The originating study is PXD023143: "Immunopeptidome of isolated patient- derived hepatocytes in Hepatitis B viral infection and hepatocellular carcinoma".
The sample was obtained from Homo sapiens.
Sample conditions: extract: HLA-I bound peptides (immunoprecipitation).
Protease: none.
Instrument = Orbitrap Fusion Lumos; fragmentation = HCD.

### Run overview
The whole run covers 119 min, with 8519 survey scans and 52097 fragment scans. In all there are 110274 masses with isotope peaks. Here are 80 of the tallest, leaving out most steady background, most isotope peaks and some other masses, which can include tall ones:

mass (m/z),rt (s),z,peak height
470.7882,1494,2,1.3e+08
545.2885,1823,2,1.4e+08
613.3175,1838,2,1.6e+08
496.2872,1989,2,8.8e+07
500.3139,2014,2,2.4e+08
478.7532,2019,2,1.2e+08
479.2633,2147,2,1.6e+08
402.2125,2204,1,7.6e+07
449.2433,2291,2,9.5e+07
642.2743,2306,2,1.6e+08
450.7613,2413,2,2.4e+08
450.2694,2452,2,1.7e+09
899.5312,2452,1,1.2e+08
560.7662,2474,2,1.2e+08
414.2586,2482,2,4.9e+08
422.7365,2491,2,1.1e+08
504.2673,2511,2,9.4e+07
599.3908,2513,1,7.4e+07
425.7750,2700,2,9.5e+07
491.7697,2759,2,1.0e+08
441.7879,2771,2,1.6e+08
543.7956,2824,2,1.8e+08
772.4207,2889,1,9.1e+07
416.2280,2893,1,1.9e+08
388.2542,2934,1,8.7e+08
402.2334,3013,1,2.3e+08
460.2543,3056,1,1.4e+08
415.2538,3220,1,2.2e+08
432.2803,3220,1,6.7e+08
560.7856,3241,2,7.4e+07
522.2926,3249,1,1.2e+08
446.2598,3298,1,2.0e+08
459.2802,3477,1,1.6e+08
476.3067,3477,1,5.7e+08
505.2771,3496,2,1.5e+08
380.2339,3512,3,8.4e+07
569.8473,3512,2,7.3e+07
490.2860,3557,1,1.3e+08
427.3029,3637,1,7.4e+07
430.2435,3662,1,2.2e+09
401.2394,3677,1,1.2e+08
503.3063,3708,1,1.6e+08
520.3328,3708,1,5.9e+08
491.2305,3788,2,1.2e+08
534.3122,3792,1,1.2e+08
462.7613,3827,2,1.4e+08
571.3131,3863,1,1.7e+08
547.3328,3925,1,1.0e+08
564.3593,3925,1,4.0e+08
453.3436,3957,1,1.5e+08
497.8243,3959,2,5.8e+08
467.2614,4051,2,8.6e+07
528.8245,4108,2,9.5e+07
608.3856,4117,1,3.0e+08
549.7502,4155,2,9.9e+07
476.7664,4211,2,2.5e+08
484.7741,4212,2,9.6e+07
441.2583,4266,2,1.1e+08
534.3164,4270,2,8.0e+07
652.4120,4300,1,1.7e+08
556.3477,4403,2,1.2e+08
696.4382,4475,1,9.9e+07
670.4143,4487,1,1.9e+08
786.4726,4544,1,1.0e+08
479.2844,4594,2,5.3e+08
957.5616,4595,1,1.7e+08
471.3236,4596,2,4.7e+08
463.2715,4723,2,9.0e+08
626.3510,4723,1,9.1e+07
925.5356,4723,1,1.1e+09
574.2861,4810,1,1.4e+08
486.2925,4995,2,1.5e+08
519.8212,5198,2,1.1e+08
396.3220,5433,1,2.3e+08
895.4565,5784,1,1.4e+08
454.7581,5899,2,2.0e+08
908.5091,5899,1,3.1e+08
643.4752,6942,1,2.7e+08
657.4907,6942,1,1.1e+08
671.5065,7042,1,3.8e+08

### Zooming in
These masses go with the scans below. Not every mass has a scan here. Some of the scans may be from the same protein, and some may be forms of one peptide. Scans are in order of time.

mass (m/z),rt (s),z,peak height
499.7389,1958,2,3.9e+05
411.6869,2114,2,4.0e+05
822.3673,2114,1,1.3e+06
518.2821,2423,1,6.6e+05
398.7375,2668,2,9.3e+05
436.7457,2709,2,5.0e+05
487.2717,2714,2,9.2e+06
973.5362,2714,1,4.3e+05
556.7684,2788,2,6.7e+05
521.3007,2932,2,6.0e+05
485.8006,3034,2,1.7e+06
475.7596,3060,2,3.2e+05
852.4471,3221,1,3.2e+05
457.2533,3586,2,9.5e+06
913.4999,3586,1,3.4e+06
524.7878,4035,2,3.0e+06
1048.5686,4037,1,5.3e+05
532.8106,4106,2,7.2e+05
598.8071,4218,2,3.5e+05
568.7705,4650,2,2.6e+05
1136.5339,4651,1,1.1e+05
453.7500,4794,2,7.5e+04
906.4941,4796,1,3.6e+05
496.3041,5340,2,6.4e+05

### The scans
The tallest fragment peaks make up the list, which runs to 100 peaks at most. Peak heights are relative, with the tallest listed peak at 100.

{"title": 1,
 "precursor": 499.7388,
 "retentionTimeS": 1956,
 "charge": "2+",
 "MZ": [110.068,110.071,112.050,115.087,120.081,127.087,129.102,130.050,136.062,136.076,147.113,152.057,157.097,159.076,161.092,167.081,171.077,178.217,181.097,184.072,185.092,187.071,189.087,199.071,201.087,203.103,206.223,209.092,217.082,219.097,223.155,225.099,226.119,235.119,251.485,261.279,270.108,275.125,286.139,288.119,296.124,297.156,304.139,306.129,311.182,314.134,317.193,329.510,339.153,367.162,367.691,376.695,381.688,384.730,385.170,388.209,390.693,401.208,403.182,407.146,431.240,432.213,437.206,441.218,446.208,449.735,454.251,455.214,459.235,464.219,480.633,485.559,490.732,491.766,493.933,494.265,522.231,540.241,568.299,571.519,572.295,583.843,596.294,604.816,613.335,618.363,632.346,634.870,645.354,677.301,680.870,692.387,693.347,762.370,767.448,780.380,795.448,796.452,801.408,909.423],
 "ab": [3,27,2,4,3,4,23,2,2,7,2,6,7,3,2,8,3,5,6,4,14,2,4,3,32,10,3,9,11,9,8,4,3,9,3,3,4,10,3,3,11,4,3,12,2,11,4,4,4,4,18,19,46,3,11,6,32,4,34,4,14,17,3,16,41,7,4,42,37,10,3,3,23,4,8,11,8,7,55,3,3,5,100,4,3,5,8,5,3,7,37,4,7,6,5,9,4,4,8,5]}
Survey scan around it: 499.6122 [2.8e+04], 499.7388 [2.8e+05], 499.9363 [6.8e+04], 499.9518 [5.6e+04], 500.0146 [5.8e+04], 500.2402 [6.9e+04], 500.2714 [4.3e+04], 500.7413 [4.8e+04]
Candidate sequences: {"[Gln->pyro-Glu]-QPLHHPSEA": "99%"}
Marked peaks:
- 219.097: y2
- 306.129: y3
- 403.182: y4
- 540.241: y5
- 677.301: y6
- 339.153: y6++
- 209.092: b2
- 459.235: b4
- 596.294: b5
- 693.347: b6
- 780.380: b7
- 390.693: b7++
- 909.423: b8
- 455.214: b8++
- 201.087: y2-H2O
- 288.119: y3-H2O
- 385.170: y4-H2O
- 522.231: y5-H2O
- 762.370: b7-H2O
- 381.688: b7-H2O++
- 446.208: b8-H2O++
- 181.097: a2
- 431.240: a4
- 568.299: a5
- 490.732: precursor-H2O++
- 157.097: int. PS-CO
- 167.081: int. PS-H2O
- 185.092: int. PS
- 189.087: int. SE-CO
- 199.071: int. SE-H2O
- 217.082: int. SE
- 235.119: int. HP
- 275.125: int. HH
- 296.124: int. PSE-H2O
- 314.134: int. PSE
- 388.209: int. LHH
- 110.071: H immonium

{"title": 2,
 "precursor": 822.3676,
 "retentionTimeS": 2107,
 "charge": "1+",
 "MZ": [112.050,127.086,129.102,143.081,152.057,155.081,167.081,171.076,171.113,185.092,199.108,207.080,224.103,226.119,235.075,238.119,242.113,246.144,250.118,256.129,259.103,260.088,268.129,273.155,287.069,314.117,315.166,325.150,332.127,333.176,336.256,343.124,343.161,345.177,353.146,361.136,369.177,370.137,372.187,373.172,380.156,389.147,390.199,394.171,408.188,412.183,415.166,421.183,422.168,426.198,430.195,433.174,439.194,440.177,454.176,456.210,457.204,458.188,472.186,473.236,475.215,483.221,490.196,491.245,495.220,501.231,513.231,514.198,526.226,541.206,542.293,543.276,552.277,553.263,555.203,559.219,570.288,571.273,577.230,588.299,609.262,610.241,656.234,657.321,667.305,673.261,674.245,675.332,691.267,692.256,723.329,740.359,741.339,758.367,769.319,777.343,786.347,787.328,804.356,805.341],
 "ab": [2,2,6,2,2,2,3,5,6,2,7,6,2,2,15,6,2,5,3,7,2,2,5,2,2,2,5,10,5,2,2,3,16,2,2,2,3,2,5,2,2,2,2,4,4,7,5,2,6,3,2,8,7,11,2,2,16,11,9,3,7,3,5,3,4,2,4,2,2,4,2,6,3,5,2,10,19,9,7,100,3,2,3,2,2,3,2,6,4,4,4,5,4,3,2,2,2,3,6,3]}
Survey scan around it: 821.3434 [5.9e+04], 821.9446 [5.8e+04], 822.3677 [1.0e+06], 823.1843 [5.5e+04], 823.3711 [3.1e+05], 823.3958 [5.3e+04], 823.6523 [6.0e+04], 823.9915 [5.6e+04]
Candidate sequences: {"M[Oxidation]SPTGSNL": "99%"}
Marked peaks:
- 246.144: y2
- 333.176: y3
- 390.199: y4
- 491.245: y5
- 588.299: y6
- 675.332: y7
- 235.075: b2
- 332.127: b3
- 433.174: b4
- 490.196: b5
- 577.230: b6
- 691.267: b7
- 315.166: y3-H2O
- 372.187: y4-H2O
- 373.172: y4-NH3
- 473.236: y5-H2O
- 570.288: y6-H2O
- 571.273: y6-NH3
- 657.321: y7-H2O
- 171.076: b2-CH4SO
- 268.129: b3-CH4SO
- 369.177: b4-CH4SO
- 415.166: b4-H2O
- 426.198: b5-CH4SO
- 472.186: b5-H2O
- 513.231: b6-CH4SO
- 559.219: b6-H2O
- 673.261: b7-H2O
- 674.245: b7-NH3
- 207.080: a2
- 758.367: precursor-CH4SO
- 804.356: precursor-H2O
- 805.341: precursor-NH3
- 167.081: int. SP-H2O
- 171.113: int. PT-CO
- 185.092: int. SP
- 199.108: int. PT
- 238.119: int. PTG-H2O
- 256.129: int. PTG
- 259.103: int. GSN
- 343.161: int. SPTG
- 457.204: int. PTGSN

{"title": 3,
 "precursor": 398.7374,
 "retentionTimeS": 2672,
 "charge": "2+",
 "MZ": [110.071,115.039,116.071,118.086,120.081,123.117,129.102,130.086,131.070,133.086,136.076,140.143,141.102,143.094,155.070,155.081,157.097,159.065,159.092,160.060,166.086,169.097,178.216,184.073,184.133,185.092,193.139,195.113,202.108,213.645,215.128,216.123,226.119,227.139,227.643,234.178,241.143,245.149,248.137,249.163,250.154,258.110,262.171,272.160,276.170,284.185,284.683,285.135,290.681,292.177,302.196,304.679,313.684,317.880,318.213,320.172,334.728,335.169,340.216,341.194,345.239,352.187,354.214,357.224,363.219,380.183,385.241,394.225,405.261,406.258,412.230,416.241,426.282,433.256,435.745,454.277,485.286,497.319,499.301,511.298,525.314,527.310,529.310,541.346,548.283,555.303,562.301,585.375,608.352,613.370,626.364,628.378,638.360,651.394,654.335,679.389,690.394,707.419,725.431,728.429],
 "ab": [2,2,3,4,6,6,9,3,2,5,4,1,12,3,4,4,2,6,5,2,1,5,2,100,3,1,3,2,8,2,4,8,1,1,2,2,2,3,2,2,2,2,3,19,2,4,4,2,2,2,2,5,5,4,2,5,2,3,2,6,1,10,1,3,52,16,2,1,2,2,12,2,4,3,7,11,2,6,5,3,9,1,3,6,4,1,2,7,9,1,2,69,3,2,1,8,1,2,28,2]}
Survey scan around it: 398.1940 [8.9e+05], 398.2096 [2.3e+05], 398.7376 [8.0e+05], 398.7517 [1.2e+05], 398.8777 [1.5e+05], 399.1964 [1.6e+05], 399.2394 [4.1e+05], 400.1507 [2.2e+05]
Candidate sequences: {"APSRIPGV": "99%"}
Marked peaks:
- 118.086: y1
- 272.160: y3
- 385.241: y4
- 541.346: y5
- 628.378: y6
- 725.431: y7
- 363.219: y7++
- 169.097: b2
- 412.230: b4
- 525.314: b5
- 679.389: b7
- 157.097: y2-H2O
- 707.419: y7-H2O
- 354.214: y7-H2O++
- 141.102: a2
- 497.319: a5
- 651.394: a7
- 341.194: int. PSR
- 357.224: int. SRI
- 454.277: int. PSRI
- 608.352: int. PSRIPG

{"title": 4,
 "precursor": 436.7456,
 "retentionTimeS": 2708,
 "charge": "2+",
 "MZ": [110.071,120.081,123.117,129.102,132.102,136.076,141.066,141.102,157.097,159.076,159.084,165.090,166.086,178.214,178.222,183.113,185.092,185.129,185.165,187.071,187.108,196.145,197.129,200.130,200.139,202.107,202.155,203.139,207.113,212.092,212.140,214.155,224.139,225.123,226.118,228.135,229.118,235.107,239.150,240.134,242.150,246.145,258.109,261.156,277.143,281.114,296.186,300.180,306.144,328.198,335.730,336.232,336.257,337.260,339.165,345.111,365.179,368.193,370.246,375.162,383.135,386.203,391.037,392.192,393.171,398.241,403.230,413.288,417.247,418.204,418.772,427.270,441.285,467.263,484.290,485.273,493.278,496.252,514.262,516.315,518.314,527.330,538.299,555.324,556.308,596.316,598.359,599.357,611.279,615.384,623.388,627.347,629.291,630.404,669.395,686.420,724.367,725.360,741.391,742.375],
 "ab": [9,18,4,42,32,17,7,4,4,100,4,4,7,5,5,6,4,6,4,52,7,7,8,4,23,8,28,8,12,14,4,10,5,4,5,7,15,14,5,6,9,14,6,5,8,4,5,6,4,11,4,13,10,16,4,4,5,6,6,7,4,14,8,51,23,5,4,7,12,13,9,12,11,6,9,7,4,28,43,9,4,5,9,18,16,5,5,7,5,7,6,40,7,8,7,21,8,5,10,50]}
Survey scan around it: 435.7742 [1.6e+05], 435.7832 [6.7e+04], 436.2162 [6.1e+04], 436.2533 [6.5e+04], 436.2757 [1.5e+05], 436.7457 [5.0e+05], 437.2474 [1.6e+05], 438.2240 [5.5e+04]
Candidate sequences: {"DAAKQINI": "90%"}
Marked peaks:
- 132.102: y1
- 246.145: y2
- 615.384: y5
- 686.420: y6
- 187.071: b2
- 258.109: b3
- 386.203: b4
- 514.262: b5
- 627.347: b6
- 741.391: b7
- 228.135: y2-H2O
- 229.118: y2-NH3
- 598.359: y5-NH3
- 669.395: y6-NH3
- 368.193: b4-H2O
- 185.092: b4-NH3++
- 496.252: b5-H2O
- 724.367: b7-NH3
- 159.076: a2
- 328.198: int. AKQ
- 370.246: int. KQI
- 441.285: int. AKQI
- 484.290: int. KQIN

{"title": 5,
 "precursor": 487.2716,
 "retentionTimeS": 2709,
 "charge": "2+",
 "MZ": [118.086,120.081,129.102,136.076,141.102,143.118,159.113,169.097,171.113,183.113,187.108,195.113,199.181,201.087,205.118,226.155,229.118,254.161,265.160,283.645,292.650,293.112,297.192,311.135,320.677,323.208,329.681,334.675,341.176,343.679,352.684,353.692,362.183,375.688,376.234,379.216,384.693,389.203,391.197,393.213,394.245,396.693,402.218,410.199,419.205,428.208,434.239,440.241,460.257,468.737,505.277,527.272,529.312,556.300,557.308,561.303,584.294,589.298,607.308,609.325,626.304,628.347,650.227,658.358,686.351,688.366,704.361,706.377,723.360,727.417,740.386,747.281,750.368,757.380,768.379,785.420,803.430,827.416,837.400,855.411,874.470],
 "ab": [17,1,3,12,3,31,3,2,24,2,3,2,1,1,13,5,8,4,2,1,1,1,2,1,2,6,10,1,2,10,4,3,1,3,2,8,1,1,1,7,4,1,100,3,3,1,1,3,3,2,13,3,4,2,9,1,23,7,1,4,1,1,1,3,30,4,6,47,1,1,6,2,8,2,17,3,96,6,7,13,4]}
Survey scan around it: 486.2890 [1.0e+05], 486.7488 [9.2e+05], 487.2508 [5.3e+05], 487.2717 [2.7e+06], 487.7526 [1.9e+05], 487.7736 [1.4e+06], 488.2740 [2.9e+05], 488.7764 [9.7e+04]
Candidate sequences: {"VAPPKAYEV": "99%"}
Marked peaks:
- 118.086: y1
- 609.325: y5
- 706.377: y6
- 353.692: y6++
- 803.430: y7
- 402.218: y7++
- 874.470: y8
- 171.113: b2
- 727.417: b7
- 229.118: y2-H2O
- 688.366: y6-H2O
- 785.420: y7-H2O
- 393.213: y7-H2O++
- 143.118: a2
- 141.102: int. AP-CO
- 169.097: int. AP
- 195.113: int. PP
- 226.155: int. PK
- 293.112: int. YE
- 297.192: int. PKA
- 323.208: int. PPK
- 394.245: int. APPK
- 460.257: int. PKAY
- 557.308: int. PPKAY
- 589.298: int. PKAYE
- 686.351: int. PPKAYE
- 136.076: Y immonium

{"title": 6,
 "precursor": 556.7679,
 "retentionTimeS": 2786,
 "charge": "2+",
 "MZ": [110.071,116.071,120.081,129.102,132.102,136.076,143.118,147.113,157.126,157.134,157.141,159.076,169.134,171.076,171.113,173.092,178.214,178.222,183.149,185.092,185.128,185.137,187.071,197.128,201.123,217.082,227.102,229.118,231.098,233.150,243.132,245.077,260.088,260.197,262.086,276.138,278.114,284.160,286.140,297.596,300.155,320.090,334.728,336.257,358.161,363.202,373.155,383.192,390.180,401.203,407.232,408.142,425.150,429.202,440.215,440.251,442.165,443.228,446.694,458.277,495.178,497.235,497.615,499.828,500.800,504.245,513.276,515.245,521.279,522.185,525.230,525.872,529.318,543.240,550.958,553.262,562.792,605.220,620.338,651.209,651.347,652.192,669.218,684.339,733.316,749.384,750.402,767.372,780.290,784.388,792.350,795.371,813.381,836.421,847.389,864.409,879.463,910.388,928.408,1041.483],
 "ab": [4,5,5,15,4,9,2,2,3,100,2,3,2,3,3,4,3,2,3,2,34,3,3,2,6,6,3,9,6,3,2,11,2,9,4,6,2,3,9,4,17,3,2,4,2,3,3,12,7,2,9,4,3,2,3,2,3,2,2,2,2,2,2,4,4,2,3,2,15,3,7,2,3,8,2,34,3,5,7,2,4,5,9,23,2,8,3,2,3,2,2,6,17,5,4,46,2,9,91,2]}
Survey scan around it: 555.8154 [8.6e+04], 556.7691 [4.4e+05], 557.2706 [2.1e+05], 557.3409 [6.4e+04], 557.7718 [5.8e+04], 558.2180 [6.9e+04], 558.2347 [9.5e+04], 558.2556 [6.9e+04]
Candidate sequences: {"ALDEYNM[Oxidation]KI": "99%"}
Marked peaks:
- 132.102: y1
- 260.197: y2
- 407.232: y3
- 521.279: y4
- 684.339: y5
- 813.381: y6
- 928.408: y7
- 1041.483: y8
- 185.128: b2
- 300.155: b3
- 429.202: b4
- 504.245: y4-NH3
- 620.338: y5-CH4SO
- 749.384: y6-CH4SO
- 795.371: y6-H2O
- 864.409: y7-CH4SO
- 157.134: a2
- 401.203: a4
- 201.123: int. LD-CO
- 217.082: int. DE-CO
- 229.118: int. LD
- 245.077: int. DE
- 262.086: int. NM[Oxidation]
- 276.138: int. M[Oxidation]K
- 278.114: int. YN
- 358.161: int. LDE
- 390.180: int. NM[Oxidation]K
- 408.142: int. DEY
- 425.150: int. YNM[Oxidation]
- 522.185: int. DEYN
- 136.076: Y immonium

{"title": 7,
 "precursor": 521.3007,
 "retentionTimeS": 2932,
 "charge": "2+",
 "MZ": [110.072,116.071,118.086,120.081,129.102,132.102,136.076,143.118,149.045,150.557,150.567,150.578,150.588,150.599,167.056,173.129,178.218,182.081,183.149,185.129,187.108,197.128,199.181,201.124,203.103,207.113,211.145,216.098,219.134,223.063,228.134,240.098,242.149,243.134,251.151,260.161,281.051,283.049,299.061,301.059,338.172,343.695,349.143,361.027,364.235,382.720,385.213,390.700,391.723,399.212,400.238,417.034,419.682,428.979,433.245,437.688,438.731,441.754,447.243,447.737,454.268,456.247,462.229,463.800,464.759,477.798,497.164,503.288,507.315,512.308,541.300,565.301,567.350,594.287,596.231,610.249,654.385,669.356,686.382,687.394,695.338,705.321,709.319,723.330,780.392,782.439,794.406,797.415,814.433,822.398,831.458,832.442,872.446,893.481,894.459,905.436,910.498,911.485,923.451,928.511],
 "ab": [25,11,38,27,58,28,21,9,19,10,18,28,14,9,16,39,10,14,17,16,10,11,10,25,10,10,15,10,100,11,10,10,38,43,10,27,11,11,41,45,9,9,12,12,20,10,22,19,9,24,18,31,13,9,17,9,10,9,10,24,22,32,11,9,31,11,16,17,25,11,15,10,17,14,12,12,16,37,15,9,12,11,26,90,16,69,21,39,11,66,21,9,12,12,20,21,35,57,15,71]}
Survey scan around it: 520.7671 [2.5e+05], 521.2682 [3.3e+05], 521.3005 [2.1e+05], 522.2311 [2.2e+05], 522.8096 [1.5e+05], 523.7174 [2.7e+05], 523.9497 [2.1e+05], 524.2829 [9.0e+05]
Candidate sequences: {"IPKDISQQI": "95%"}
Marked peaks:
- 132.102: y1
- 260.161: y2
- 831.458: y7
- 928.511: y8
- 464.759: y8++
- 211.145: b2
- 454.268: b4
- 567.350: b5
- 654.385: b6
- 782.439: b7
- 391.723: b7++
- 910.498: b8
- 242.149: y2-H2O
- 243.134: y2-NH3
- 814.433: y7-NH3
- 911.485: y8-NH3
- 456.247: y8-NH3++
- 382.720: b7-H2O++
- 893.481: b8-NH3
- 447.243: b8-NH3++
- 183.149: a2
- 541.300: int. PKDIS
- 669.356: int. PKDISQ
Apparently also in the isolation window: ILHDDEVTV (2+, m/z 520.77): y1 118.086, y2 219.134, b3 364.235, b5 594.287, b6 723.330, b7 822.398, b8 923.451

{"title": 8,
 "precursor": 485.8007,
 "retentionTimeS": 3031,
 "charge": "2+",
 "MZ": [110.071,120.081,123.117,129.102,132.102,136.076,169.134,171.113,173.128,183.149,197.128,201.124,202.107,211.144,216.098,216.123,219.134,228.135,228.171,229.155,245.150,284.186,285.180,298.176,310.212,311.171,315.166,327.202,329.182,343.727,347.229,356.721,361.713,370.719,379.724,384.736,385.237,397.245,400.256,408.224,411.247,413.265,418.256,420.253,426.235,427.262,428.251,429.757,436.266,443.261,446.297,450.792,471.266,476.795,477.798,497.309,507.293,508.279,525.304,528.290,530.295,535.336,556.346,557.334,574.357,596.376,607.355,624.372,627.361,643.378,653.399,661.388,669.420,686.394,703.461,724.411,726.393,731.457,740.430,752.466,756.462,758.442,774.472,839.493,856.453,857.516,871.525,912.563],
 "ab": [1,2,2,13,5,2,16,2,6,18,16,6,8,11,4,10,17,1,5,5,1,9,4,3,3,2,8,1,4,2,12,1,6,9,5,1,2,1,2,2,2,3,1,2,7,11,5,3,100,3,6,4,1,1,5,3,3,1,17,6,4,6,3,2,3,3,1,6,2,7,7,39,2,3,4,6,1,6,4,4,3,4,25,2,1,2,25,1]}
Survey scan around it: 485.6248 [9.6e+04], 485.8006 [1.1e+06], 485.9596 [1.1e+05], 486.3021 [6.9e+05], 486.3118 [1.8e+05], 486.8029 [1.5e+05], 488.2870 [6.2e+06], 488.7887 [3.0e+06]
Candidate sequences: {"VPLSQVKSI": "99%"}
Marked peaks:
- 132.102: y1
- 219.134: y2
- 347.229: y3
- 446.297: y4
- 574.357: y5
- 661.388: y6
- 774.472: y7
- 871.525: y8
- 436.266: y8++
- 197.128: b2
- 310.212: b3
- 397.245: b4
- 525.304: b5
- 624.372: b6
- 752.466: b7
- 839.493: b8
- 420.253: b8++
- 201.124: y2-H2O
- 556.346: y5-H2O
- 557.334: y5-NH3
- 643.378: y6-H2O
- 756.462: y7-H2O
- 427.262: y8-H2O++
- 507.293: b5-H2O
- 508.279: b5-NH3
- 411.247: b8-H2O++
- 169.134: a2
- 497.309: a5
- 596.376: a6
- 476.795: precursor-H2O++
- 183.149: int. PL-CO
- 211.144: int. PL
- 216.098: int. SQ
- 228.135: int. QV
- 228.171: int. VK
- 298.176: int. PLS
- 311.171: int. LSQ-H2O
- 315.166: int. SQV
- 329.182: int. LSQ
- 426.235: int. PLSQ
- 428.251: int. LSQV
- 443.261: int. SQVK
- 653.399: int. PLSQVK

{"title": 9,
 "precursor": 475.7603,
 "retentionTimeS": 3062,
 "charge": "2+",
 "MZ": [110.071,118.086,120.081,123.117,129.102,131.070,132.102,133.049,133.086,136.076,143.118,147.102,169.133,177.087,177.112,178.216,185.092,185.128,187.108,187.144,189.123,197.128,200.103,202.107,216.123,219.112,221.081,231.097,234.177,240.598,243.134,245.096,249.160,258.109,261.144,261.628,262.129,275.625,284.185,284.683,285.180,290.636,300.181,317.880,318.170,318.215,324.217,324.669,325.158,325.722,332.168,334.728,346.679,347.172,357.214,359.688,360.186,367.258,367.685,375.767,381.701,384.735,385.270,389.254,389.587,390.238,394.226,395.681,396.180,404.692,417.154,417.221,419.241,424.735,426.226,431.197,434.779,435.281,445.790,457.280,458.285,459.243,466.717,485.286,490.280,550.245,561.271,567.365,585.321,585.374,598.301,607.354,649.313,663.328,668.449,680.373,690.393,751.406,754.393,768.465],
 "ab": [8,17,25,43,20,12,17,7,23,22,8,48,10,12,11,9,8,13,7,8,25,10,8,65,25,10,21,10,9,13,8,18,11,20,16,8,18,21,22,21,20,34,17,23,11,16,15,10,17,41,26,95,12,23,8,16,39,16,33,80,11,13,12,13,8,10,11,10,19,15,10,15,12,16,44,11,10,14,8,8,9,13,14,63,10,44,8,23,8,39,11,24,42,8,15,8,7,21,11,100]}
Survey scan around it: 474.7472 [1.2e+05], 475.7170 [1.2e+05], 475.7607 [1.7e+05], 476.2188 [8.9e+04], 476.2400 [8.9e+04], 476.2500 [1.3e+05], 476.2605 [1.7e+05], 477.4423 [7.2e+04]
Candidate sequences: {"VPM[Oxidation]PAHIAV": "90%"}
Marked peaks:
- 118.086: y1
- 189.123: y2
- 607.354: y6
- 754.393: y7
- 426.226: y8++
- 197.128: b2
- 649.313: b6
- 325.158: b6++
- 381.701: b7++
- 417.221: b8++
- 690.393: y7-CH4SO
- 394.226: y8-CH4SO++
- 169.133: a2
- 110.071: H immonium

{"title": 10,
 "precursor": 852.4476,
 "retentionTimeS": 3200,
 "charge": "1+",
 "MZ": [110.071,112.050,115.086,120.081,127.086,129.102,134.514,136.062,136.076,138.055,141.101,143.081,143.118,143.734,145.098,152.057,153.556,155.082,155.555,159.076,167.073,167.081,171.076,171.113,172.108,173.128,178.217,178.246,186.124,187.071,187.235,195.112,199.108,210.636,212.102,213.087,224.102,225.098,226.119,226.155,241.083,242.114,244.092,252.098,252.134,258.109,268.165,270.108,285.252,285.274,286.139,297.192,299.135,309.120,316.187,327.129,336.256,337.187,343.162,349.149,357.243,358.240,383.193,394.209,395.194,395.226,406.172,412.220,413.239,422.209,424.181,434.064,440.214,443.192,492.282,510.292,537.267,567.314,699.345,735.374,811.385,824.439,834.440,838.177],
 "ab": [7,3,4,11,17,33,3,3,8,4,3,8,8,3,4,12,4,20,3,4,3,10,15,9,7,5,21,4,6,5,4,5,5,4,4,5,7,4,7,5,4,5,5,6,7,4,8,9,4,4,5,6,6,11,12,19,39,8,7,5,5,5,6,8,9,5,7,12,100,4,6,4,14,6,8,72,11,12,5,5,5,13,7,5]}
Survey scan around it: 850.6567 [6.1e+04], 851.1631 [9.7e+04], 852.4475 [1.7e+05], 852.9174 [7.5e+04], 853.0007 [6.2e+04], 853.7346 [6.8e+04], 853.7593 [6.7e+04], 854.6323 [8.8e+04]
Candidate sequences: {"GLDGPPPTV": "99%"}
Marked peaks:
- 316.187: y3
- 413.239: y4
- 510.292: y5
- 567.314: y6
- 171.113: b2
- 286.139: b3
- 343.162: b4
- 440.214: b5
- 537.267: b6
- 735.374: b8
- 395.226: y4-H2O
- 492.282: y5-H2O
- 143.118: a2
- 412.220: a5
- 834.440: precursor-H2O
- 252.134: int. GPP
- 270.108: int. DGP
- 383.193: int. LDGP

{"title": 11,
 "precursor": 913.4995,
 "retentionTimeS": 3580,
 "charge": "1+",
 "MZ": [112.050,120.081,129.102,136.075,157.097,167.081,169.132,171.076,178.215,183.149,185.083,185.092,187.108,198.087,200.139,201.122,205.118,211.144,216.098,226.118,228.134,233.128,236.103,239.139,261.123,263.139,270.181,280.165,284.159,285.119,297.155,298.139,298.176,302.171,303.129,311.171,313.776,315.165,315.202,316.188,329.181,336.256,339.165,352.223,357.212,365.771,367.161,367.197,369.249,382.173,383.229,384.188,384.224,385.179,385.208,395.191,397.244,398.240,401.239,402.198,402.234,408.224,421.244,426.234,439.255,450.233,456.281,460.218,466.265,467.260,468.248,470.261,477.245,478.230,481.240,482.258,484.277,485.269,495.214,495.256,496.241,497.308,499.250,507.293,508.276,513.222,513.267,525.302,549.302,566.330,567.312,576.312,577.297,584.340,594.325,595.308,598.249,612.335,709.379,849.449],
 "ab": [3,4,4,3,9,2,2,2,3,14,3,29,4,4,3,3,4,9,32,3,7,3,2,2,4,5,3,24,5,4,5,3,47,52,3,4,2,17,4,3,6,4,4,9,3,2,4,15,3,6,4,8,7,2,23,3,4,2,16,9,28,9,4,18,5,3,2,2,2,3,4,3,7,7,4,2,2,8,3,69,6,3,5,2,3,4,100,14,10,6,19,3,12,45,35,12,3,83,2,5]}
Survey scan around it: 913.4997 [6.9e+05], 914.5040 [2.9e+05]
Candidate sequences: {"SPISQVPSV": "99%"}
Marked peaks:
- 205.118: y2
- 302.171: y3
- 401.239: y4
- 185.092: b2
- 298.176: b3
- 385.208: b4
- 513.267: b5
- 612.335: b6
- 187.108: y2-H2O
- 284.159: y3-H2O
- 383.229: y4-H2O
- 367.197: b4-H2O
- 495.256: b5-H2O
- 496.241: b5-NH3
- 594.325: b6-H2O
- 595.308: b6-NH3
- 157.097: a2
- 270.181: a3
- 357.212: a4
- 485.269: a5
- 584.340: a6
- 183.149: int. PI-CO
- 198.087: int. SQ-H2O
- 200.139: int. QV-CO
- 201.122: int. IS
- 211.144: int. PI
- 216.098: int. SQ
- 228.134: int. QV
- 297.155: int. SQV-H2O
- 311.171: int. ISQ-H2O
- 315.165: int. SQV
- 329.181: int. ISQ
- 426.234: int. PISQ
- 525.302: int. PISQV

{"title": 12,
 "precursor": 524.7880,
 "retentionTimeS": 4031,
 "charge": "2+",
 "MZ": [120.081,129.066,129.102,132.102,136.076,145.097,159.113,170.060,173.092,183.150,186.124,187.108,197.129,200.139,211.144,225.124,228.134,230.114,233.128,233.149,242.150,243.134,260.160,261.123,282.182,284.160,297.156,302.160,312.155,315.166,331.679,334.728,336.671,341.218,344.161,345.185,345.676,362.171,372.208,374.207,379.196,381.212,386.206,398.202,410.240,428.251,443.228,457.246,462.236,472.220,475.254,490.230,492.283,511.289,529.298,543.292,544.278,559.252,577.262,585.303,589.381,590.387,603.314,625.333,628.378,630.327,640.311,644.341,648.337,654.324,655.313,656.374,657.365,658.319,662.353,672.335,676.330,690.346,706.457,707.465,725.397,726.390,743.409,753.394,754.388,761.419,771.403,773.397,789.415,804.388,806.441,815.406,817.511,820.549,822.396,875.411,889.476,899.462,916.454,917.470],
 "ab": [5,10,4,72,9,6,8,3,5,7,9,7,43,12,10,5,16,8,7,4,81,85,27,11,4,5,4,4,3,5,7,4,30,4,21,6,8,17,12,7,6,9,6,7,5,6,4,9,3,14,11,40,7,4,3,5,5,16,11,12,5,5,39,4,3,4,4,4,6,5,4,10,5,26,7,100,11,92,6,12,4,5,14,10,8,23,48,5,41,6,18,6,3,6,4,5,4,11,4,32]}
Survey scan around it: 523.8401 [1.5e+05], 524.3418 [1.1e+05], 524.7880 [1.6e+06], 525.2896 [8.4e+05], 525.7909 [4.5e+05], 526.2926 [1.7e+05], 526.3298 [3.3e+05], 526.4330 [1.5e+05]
Candidate sequences: {"LPYTQSVQI": "95%"}
Marked peaks:
- 132.102: y1
- 260.160: y2
- 211.144: b2
- 374.207: b3
- 475.254: b4
- 603.314: b5
- 690.346: b6
- 789.415: b7
- 917.470: b8
- 242.150: y2-H2O
- 243.134: y2-NH3
- 341.218: y3-H2O
- 428.251: y4-H2O
- 457.246: b4-H2O
- 585.303: b5-H2O
- 672.335: b6-H2O
- 771.403: b7-H2O
- 899.462: b8-H2O
- 183.150: a2
- 662.353: a6
- 761.419: a7
- 889.476: a8
- 159.113: int. SV-CO
- 187.108: int. SV
- 200.139: int. VQ-CO
- 228.134: int. VQ
- 230.114: int. TQ
- 233.128: int. PY-CO
- 261.123: int. PY
- 297.156: int. QSV-H2O
- 315.166: int. QSV
- 344.161: int. PYT-H2O
- 362.171: int. PYT
- 443.228: int. QSVQ
- 490.230: int. PYTQ
- 577.262: int. PYTQS
- 676.330: int. PYTQSV
- 136.076: Y immonium

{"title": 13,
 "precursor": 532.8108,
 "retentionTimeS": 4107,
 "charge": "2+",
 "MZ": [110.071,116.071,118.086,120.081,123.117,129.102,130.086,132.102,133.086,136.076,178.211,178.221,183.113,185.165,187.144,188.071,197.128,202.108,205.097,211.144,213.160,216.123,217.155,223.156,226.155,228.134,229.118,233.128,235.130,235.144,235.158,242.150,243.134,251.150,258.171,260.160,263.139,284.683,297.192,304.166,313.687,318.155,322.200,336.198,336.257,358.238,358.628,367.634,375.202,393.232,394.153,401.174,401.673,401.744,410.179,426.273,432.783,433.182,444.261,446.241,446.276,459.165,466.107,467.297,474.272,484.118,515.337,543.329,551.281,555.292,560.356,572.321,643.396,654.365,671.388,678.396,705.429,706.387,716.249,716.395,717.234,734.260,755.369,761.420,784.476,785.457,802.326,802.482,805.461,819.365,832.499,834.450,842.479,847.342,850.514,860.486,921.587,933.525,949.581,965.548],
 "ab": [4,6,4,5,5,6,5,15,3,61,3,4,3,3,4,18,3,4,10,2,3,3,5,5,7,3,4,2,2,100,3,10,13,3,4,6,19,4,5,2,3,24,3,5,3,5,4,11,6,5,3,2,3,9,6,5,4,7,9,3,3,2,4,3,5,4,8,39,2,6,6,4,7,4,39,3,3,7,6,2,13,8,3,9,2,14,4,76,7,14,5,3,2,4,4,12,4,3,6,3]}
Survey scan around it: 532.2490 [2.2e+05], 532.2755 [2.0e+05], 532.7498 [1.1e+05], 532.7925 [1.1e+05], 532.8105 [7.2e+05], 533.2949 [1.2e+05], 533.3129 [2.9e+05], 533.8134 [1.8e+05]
Candidate sequences: {"VYPKAFVQL": "99%"}
Marked peaks:
- 132.102: y1
- 260.160: y2
- 705.429: y6
- 802.482: y7
- 401.744: y7++
- 965.548: y8
- 263.139: b2
- 706.387: b6
- 805.461: b7
- 933.525: b8
- 242.150: y2-H2O
- 243.134: y2-NH3
- 785.457: y7-NH3
- 393.232: y7-NH3++
- 235.144: a2
- 678.396: a6
- 226.155: int. PK
- 228.134: int. VQ
- 297.192: int. PKA
- 375.202: int. FVQ
- 444.261: int. PKAF
- 446.241: int. AFVQ
- 446.276: int. KAFV
- 543.329: int. PKAFV
- 671.388: int. PKAFVQ
- 120.081: F immonium
- 136.076: Y immonium

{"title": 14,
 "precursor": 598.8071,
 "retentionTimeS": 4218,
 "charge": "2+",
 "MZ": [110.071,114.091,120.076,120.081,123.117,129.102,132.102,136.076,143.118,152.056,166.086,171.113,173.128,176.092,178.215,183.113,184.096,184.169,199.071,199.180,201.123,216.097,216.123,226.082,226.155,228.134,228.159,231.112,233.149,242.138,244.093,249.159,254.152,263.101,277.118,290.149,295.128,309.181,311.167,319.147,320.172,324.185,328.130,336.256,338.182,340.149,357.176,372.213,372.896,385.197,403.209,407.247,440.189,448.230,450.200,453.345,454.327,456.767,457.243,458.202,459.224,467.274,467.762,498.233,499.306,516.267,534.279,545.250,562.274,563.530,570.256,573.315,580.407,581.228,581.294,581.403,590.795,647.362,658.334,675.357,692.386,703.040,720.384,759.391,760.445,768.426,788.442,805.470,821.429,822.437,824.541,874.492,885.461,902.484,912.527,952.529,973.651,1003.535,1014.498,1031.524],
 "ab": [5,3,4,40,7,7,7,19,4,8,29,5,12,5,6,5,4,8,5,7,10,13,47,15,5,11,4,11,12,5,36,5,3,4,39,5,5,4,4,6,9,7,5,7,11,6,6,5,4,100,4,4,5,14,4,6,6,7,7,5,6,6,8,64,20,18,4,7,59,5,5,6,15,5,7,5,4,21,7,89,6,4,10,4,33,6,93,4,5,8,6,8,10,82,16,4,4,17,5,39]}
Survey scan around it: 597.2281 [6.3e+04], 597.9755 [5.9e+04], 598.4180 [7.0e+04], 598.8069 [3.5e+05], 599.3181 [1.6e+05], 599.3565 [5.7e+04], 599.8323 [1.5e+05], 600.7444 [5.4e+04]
Candidate sequences: {"RYQNLLNEF": "99%"}
Marked peaks:
- 166.086: y1
- 295.128: y2
- 320.172: b2
- 448.230: b3
- 562.274: b4
- 675.357: b5
- 338.182: b5++
- 788.442: b6
- 902.484: b7
- 1031.524: b8
- 516.267: b8++
- 277.118: y2-H2O
- 545.250: b4-NH3
- 658.334: b5-NH3
- 885.461: b7-NH3
- 1014.498: b8-NH3
- 534.279: a4
- 647.362: a5
- 760.445: a6
- 874.492: a7
- 1003.535: a8
- 216.097: int. NE-CO
- 226.082: int. NE-H2O
- 228.134: int. NL
- 244.093: int. NE
- 357.176: int. LNE
- 120.081: F immonium
- 136.076: Y immonium

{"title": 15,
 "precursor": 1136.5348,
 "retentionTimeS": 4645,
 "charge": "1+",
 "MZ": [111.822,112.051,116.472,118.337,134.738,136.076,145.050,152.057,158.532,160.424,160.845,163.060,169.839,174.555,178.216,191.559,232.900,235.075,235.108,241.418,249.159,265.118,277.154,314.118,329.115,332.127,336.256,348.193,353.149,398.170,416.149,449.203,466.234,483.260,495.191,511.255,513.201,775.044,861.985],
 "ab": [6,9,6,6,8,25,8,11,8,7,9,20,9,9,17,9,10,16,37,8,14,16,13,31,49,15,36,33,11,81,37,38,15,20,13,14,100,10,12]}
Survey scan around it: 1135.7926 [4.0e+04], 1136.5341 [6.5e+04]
Candidate sequences: {"YAYLLPSM[Oxidation]Y": "99%"}
Marked peaks:
- 329.115: y2
- 416.149: y3
- 513.201: y4
- 235.108: b2
- 398.170: b3
- 511.255: b4
- 265.118: y2-CH4SO
- 449.203: y4-CH4SO
- 495.191: y4-H2O
- 483.260: a4
- 235.075: int. SM[Oxidation]
- 249.159: int. YL-CO
- 277.154: int. YL
- 314.118: int. PSM[Oxidation]-H2O
- 332.127: int. PSM[Oxidation]
- 348.193: int. AYL
- 136.076: Y immonium

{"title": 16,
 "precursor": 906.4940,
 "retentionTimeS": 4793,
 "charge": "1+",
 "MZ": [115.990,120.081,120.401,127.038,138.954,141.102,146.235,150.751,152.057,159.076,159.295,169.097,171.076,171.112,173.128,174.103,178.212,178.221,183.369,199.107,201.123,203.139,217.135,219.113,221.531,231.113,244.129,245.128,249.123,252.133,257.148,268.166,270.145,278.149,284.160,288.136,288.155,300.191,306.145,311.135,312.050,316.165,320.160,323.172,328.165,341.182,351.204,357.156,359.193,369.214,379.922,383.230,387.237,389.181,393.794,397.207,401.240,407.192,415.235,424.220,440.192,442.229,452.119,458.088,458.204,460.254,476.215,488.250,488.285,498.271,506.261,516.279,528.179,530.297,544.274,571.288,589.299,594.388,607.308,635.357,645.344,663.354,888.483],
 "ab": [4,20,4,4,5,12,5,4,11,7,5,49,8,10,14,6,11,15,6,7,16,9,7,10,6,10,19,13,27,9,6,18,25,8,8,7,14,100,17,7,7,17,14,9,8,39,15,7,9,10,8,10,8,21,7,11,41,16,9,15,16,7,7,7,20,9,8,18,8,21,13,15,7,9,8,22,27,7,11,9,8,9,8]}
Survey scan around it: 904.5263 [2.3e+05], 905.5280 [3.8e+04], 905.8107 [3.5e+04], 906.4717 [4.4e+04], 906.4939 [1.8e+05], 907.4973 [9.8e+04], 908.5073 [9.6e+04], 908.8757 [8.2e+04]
Candidate sequences: {"SLSAFTPAL": "99%"}
Marked peaks:
- 203.139: y2
- 300.191: y3
- 401.240: y4
- 201.123: b2
- 288.155: b3
- 359.193: b4
- 506.261: b5
- 607.308: b6
- 383.230: y4-H2O
- 530.297: y5-H2O
- 341.182: b4-H2O
- 488.250: b5-H2O
- 589.299: b6-H2O
- 173.128: a2
- 888.483: precursor-H2O
- 252.133: int. TPA-H2O
- 270.145: int. TPA
- 288.136: int. SAF-H2O
- 306.145: int. SAF
- 320.160: int. AFT
- 407.192: int. SAFT
- 120.081: F immonium

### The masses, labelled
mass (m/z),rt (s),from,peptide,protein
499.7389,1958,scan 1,[Gln->pyro-Glu]-QPLHHPSEA,AHR
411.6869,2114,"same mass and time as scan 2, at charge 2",M[Oxidation]SPTGSNL,ZFYVE16
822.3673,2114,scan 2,M[Oxidation]SPTGSNL,ZFYVE16
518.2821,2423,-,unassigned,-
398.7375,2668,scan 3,APSRIPGV,MCM3AP
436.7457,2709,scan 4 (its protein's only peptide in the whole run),DAAKQINI,RGS1 (rests on one peptide)
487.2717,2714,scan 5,VAPPKAYEV,ADH1B
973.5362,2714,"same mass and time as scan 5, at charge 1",VAPPKAYEV,ADH1B
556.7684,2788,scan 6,ALDEYNM[Oxidation]KI,DDX60
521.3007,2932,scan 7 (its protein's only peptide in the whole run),IPKDISQQI,ANO1 (rests on one peptide)
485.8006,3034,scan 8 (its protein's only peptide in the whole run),VPLSQVKSI,ZBTB33 (rests on one peptide)
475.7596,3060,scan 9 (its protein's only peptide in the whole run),VPM[Oxidation]PAHIAV,RAPGEF2 (rests on one peptide)
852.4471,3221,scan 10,GLDGPPPTV,TNFAIP2
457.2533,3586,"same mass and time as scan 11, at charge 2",SPISQVPSV,ZFYVE16
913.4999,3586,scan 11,SPISQVPSV,ZFYVE16
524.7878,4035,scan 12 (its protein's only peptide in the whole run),LPYTQSVQI,AKAP1 (rests on one peptide)
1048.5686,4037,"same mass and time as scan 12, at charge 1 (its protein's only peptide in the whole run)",LPYTQSVQI,AKAP1 (rests on one peptide)
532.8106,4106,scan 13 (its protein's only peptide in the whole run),VYPKAFVQL,LRRC70 (rests on one peptide)
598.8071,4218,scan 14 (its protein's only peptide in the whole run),RYQNLLNEF,MYO5A (rests on one peptide)
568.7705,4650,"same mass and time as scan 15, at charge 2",YAYLLPSM[Oxidation]Y,DDX60
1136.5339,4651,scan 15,YAYLLPSM[Oxidation]Y,DDX60
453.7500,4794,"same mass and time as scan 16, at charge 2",SLSAFTPAL,MCM3AP
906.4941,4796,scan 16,SLSAFTPAL,MCM3AP
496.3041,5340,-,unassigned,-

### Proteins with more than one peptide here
- Scans 2 and 11: 2 peptides of Zinc finger FYVE domain-containing protein 16 (ZFYVE16, Q7Z3T8). These scans cover residues 814-821 and 939-947 of its 1539 residues.
- Scans 3 and 16: 2 peptides of Germinal-center associated nuclear protein (MCM3AP, O60318). These scans cover residues 218-226 and 386-393 of its 1980 residues.
- Scans 6 and 15: 2 peptides of Probable ATP-dependent RNA helicase DDX60 (DDX60, Q8IY21). These scans cover residues 186-194 and 1524-1532 of its 1712 residues.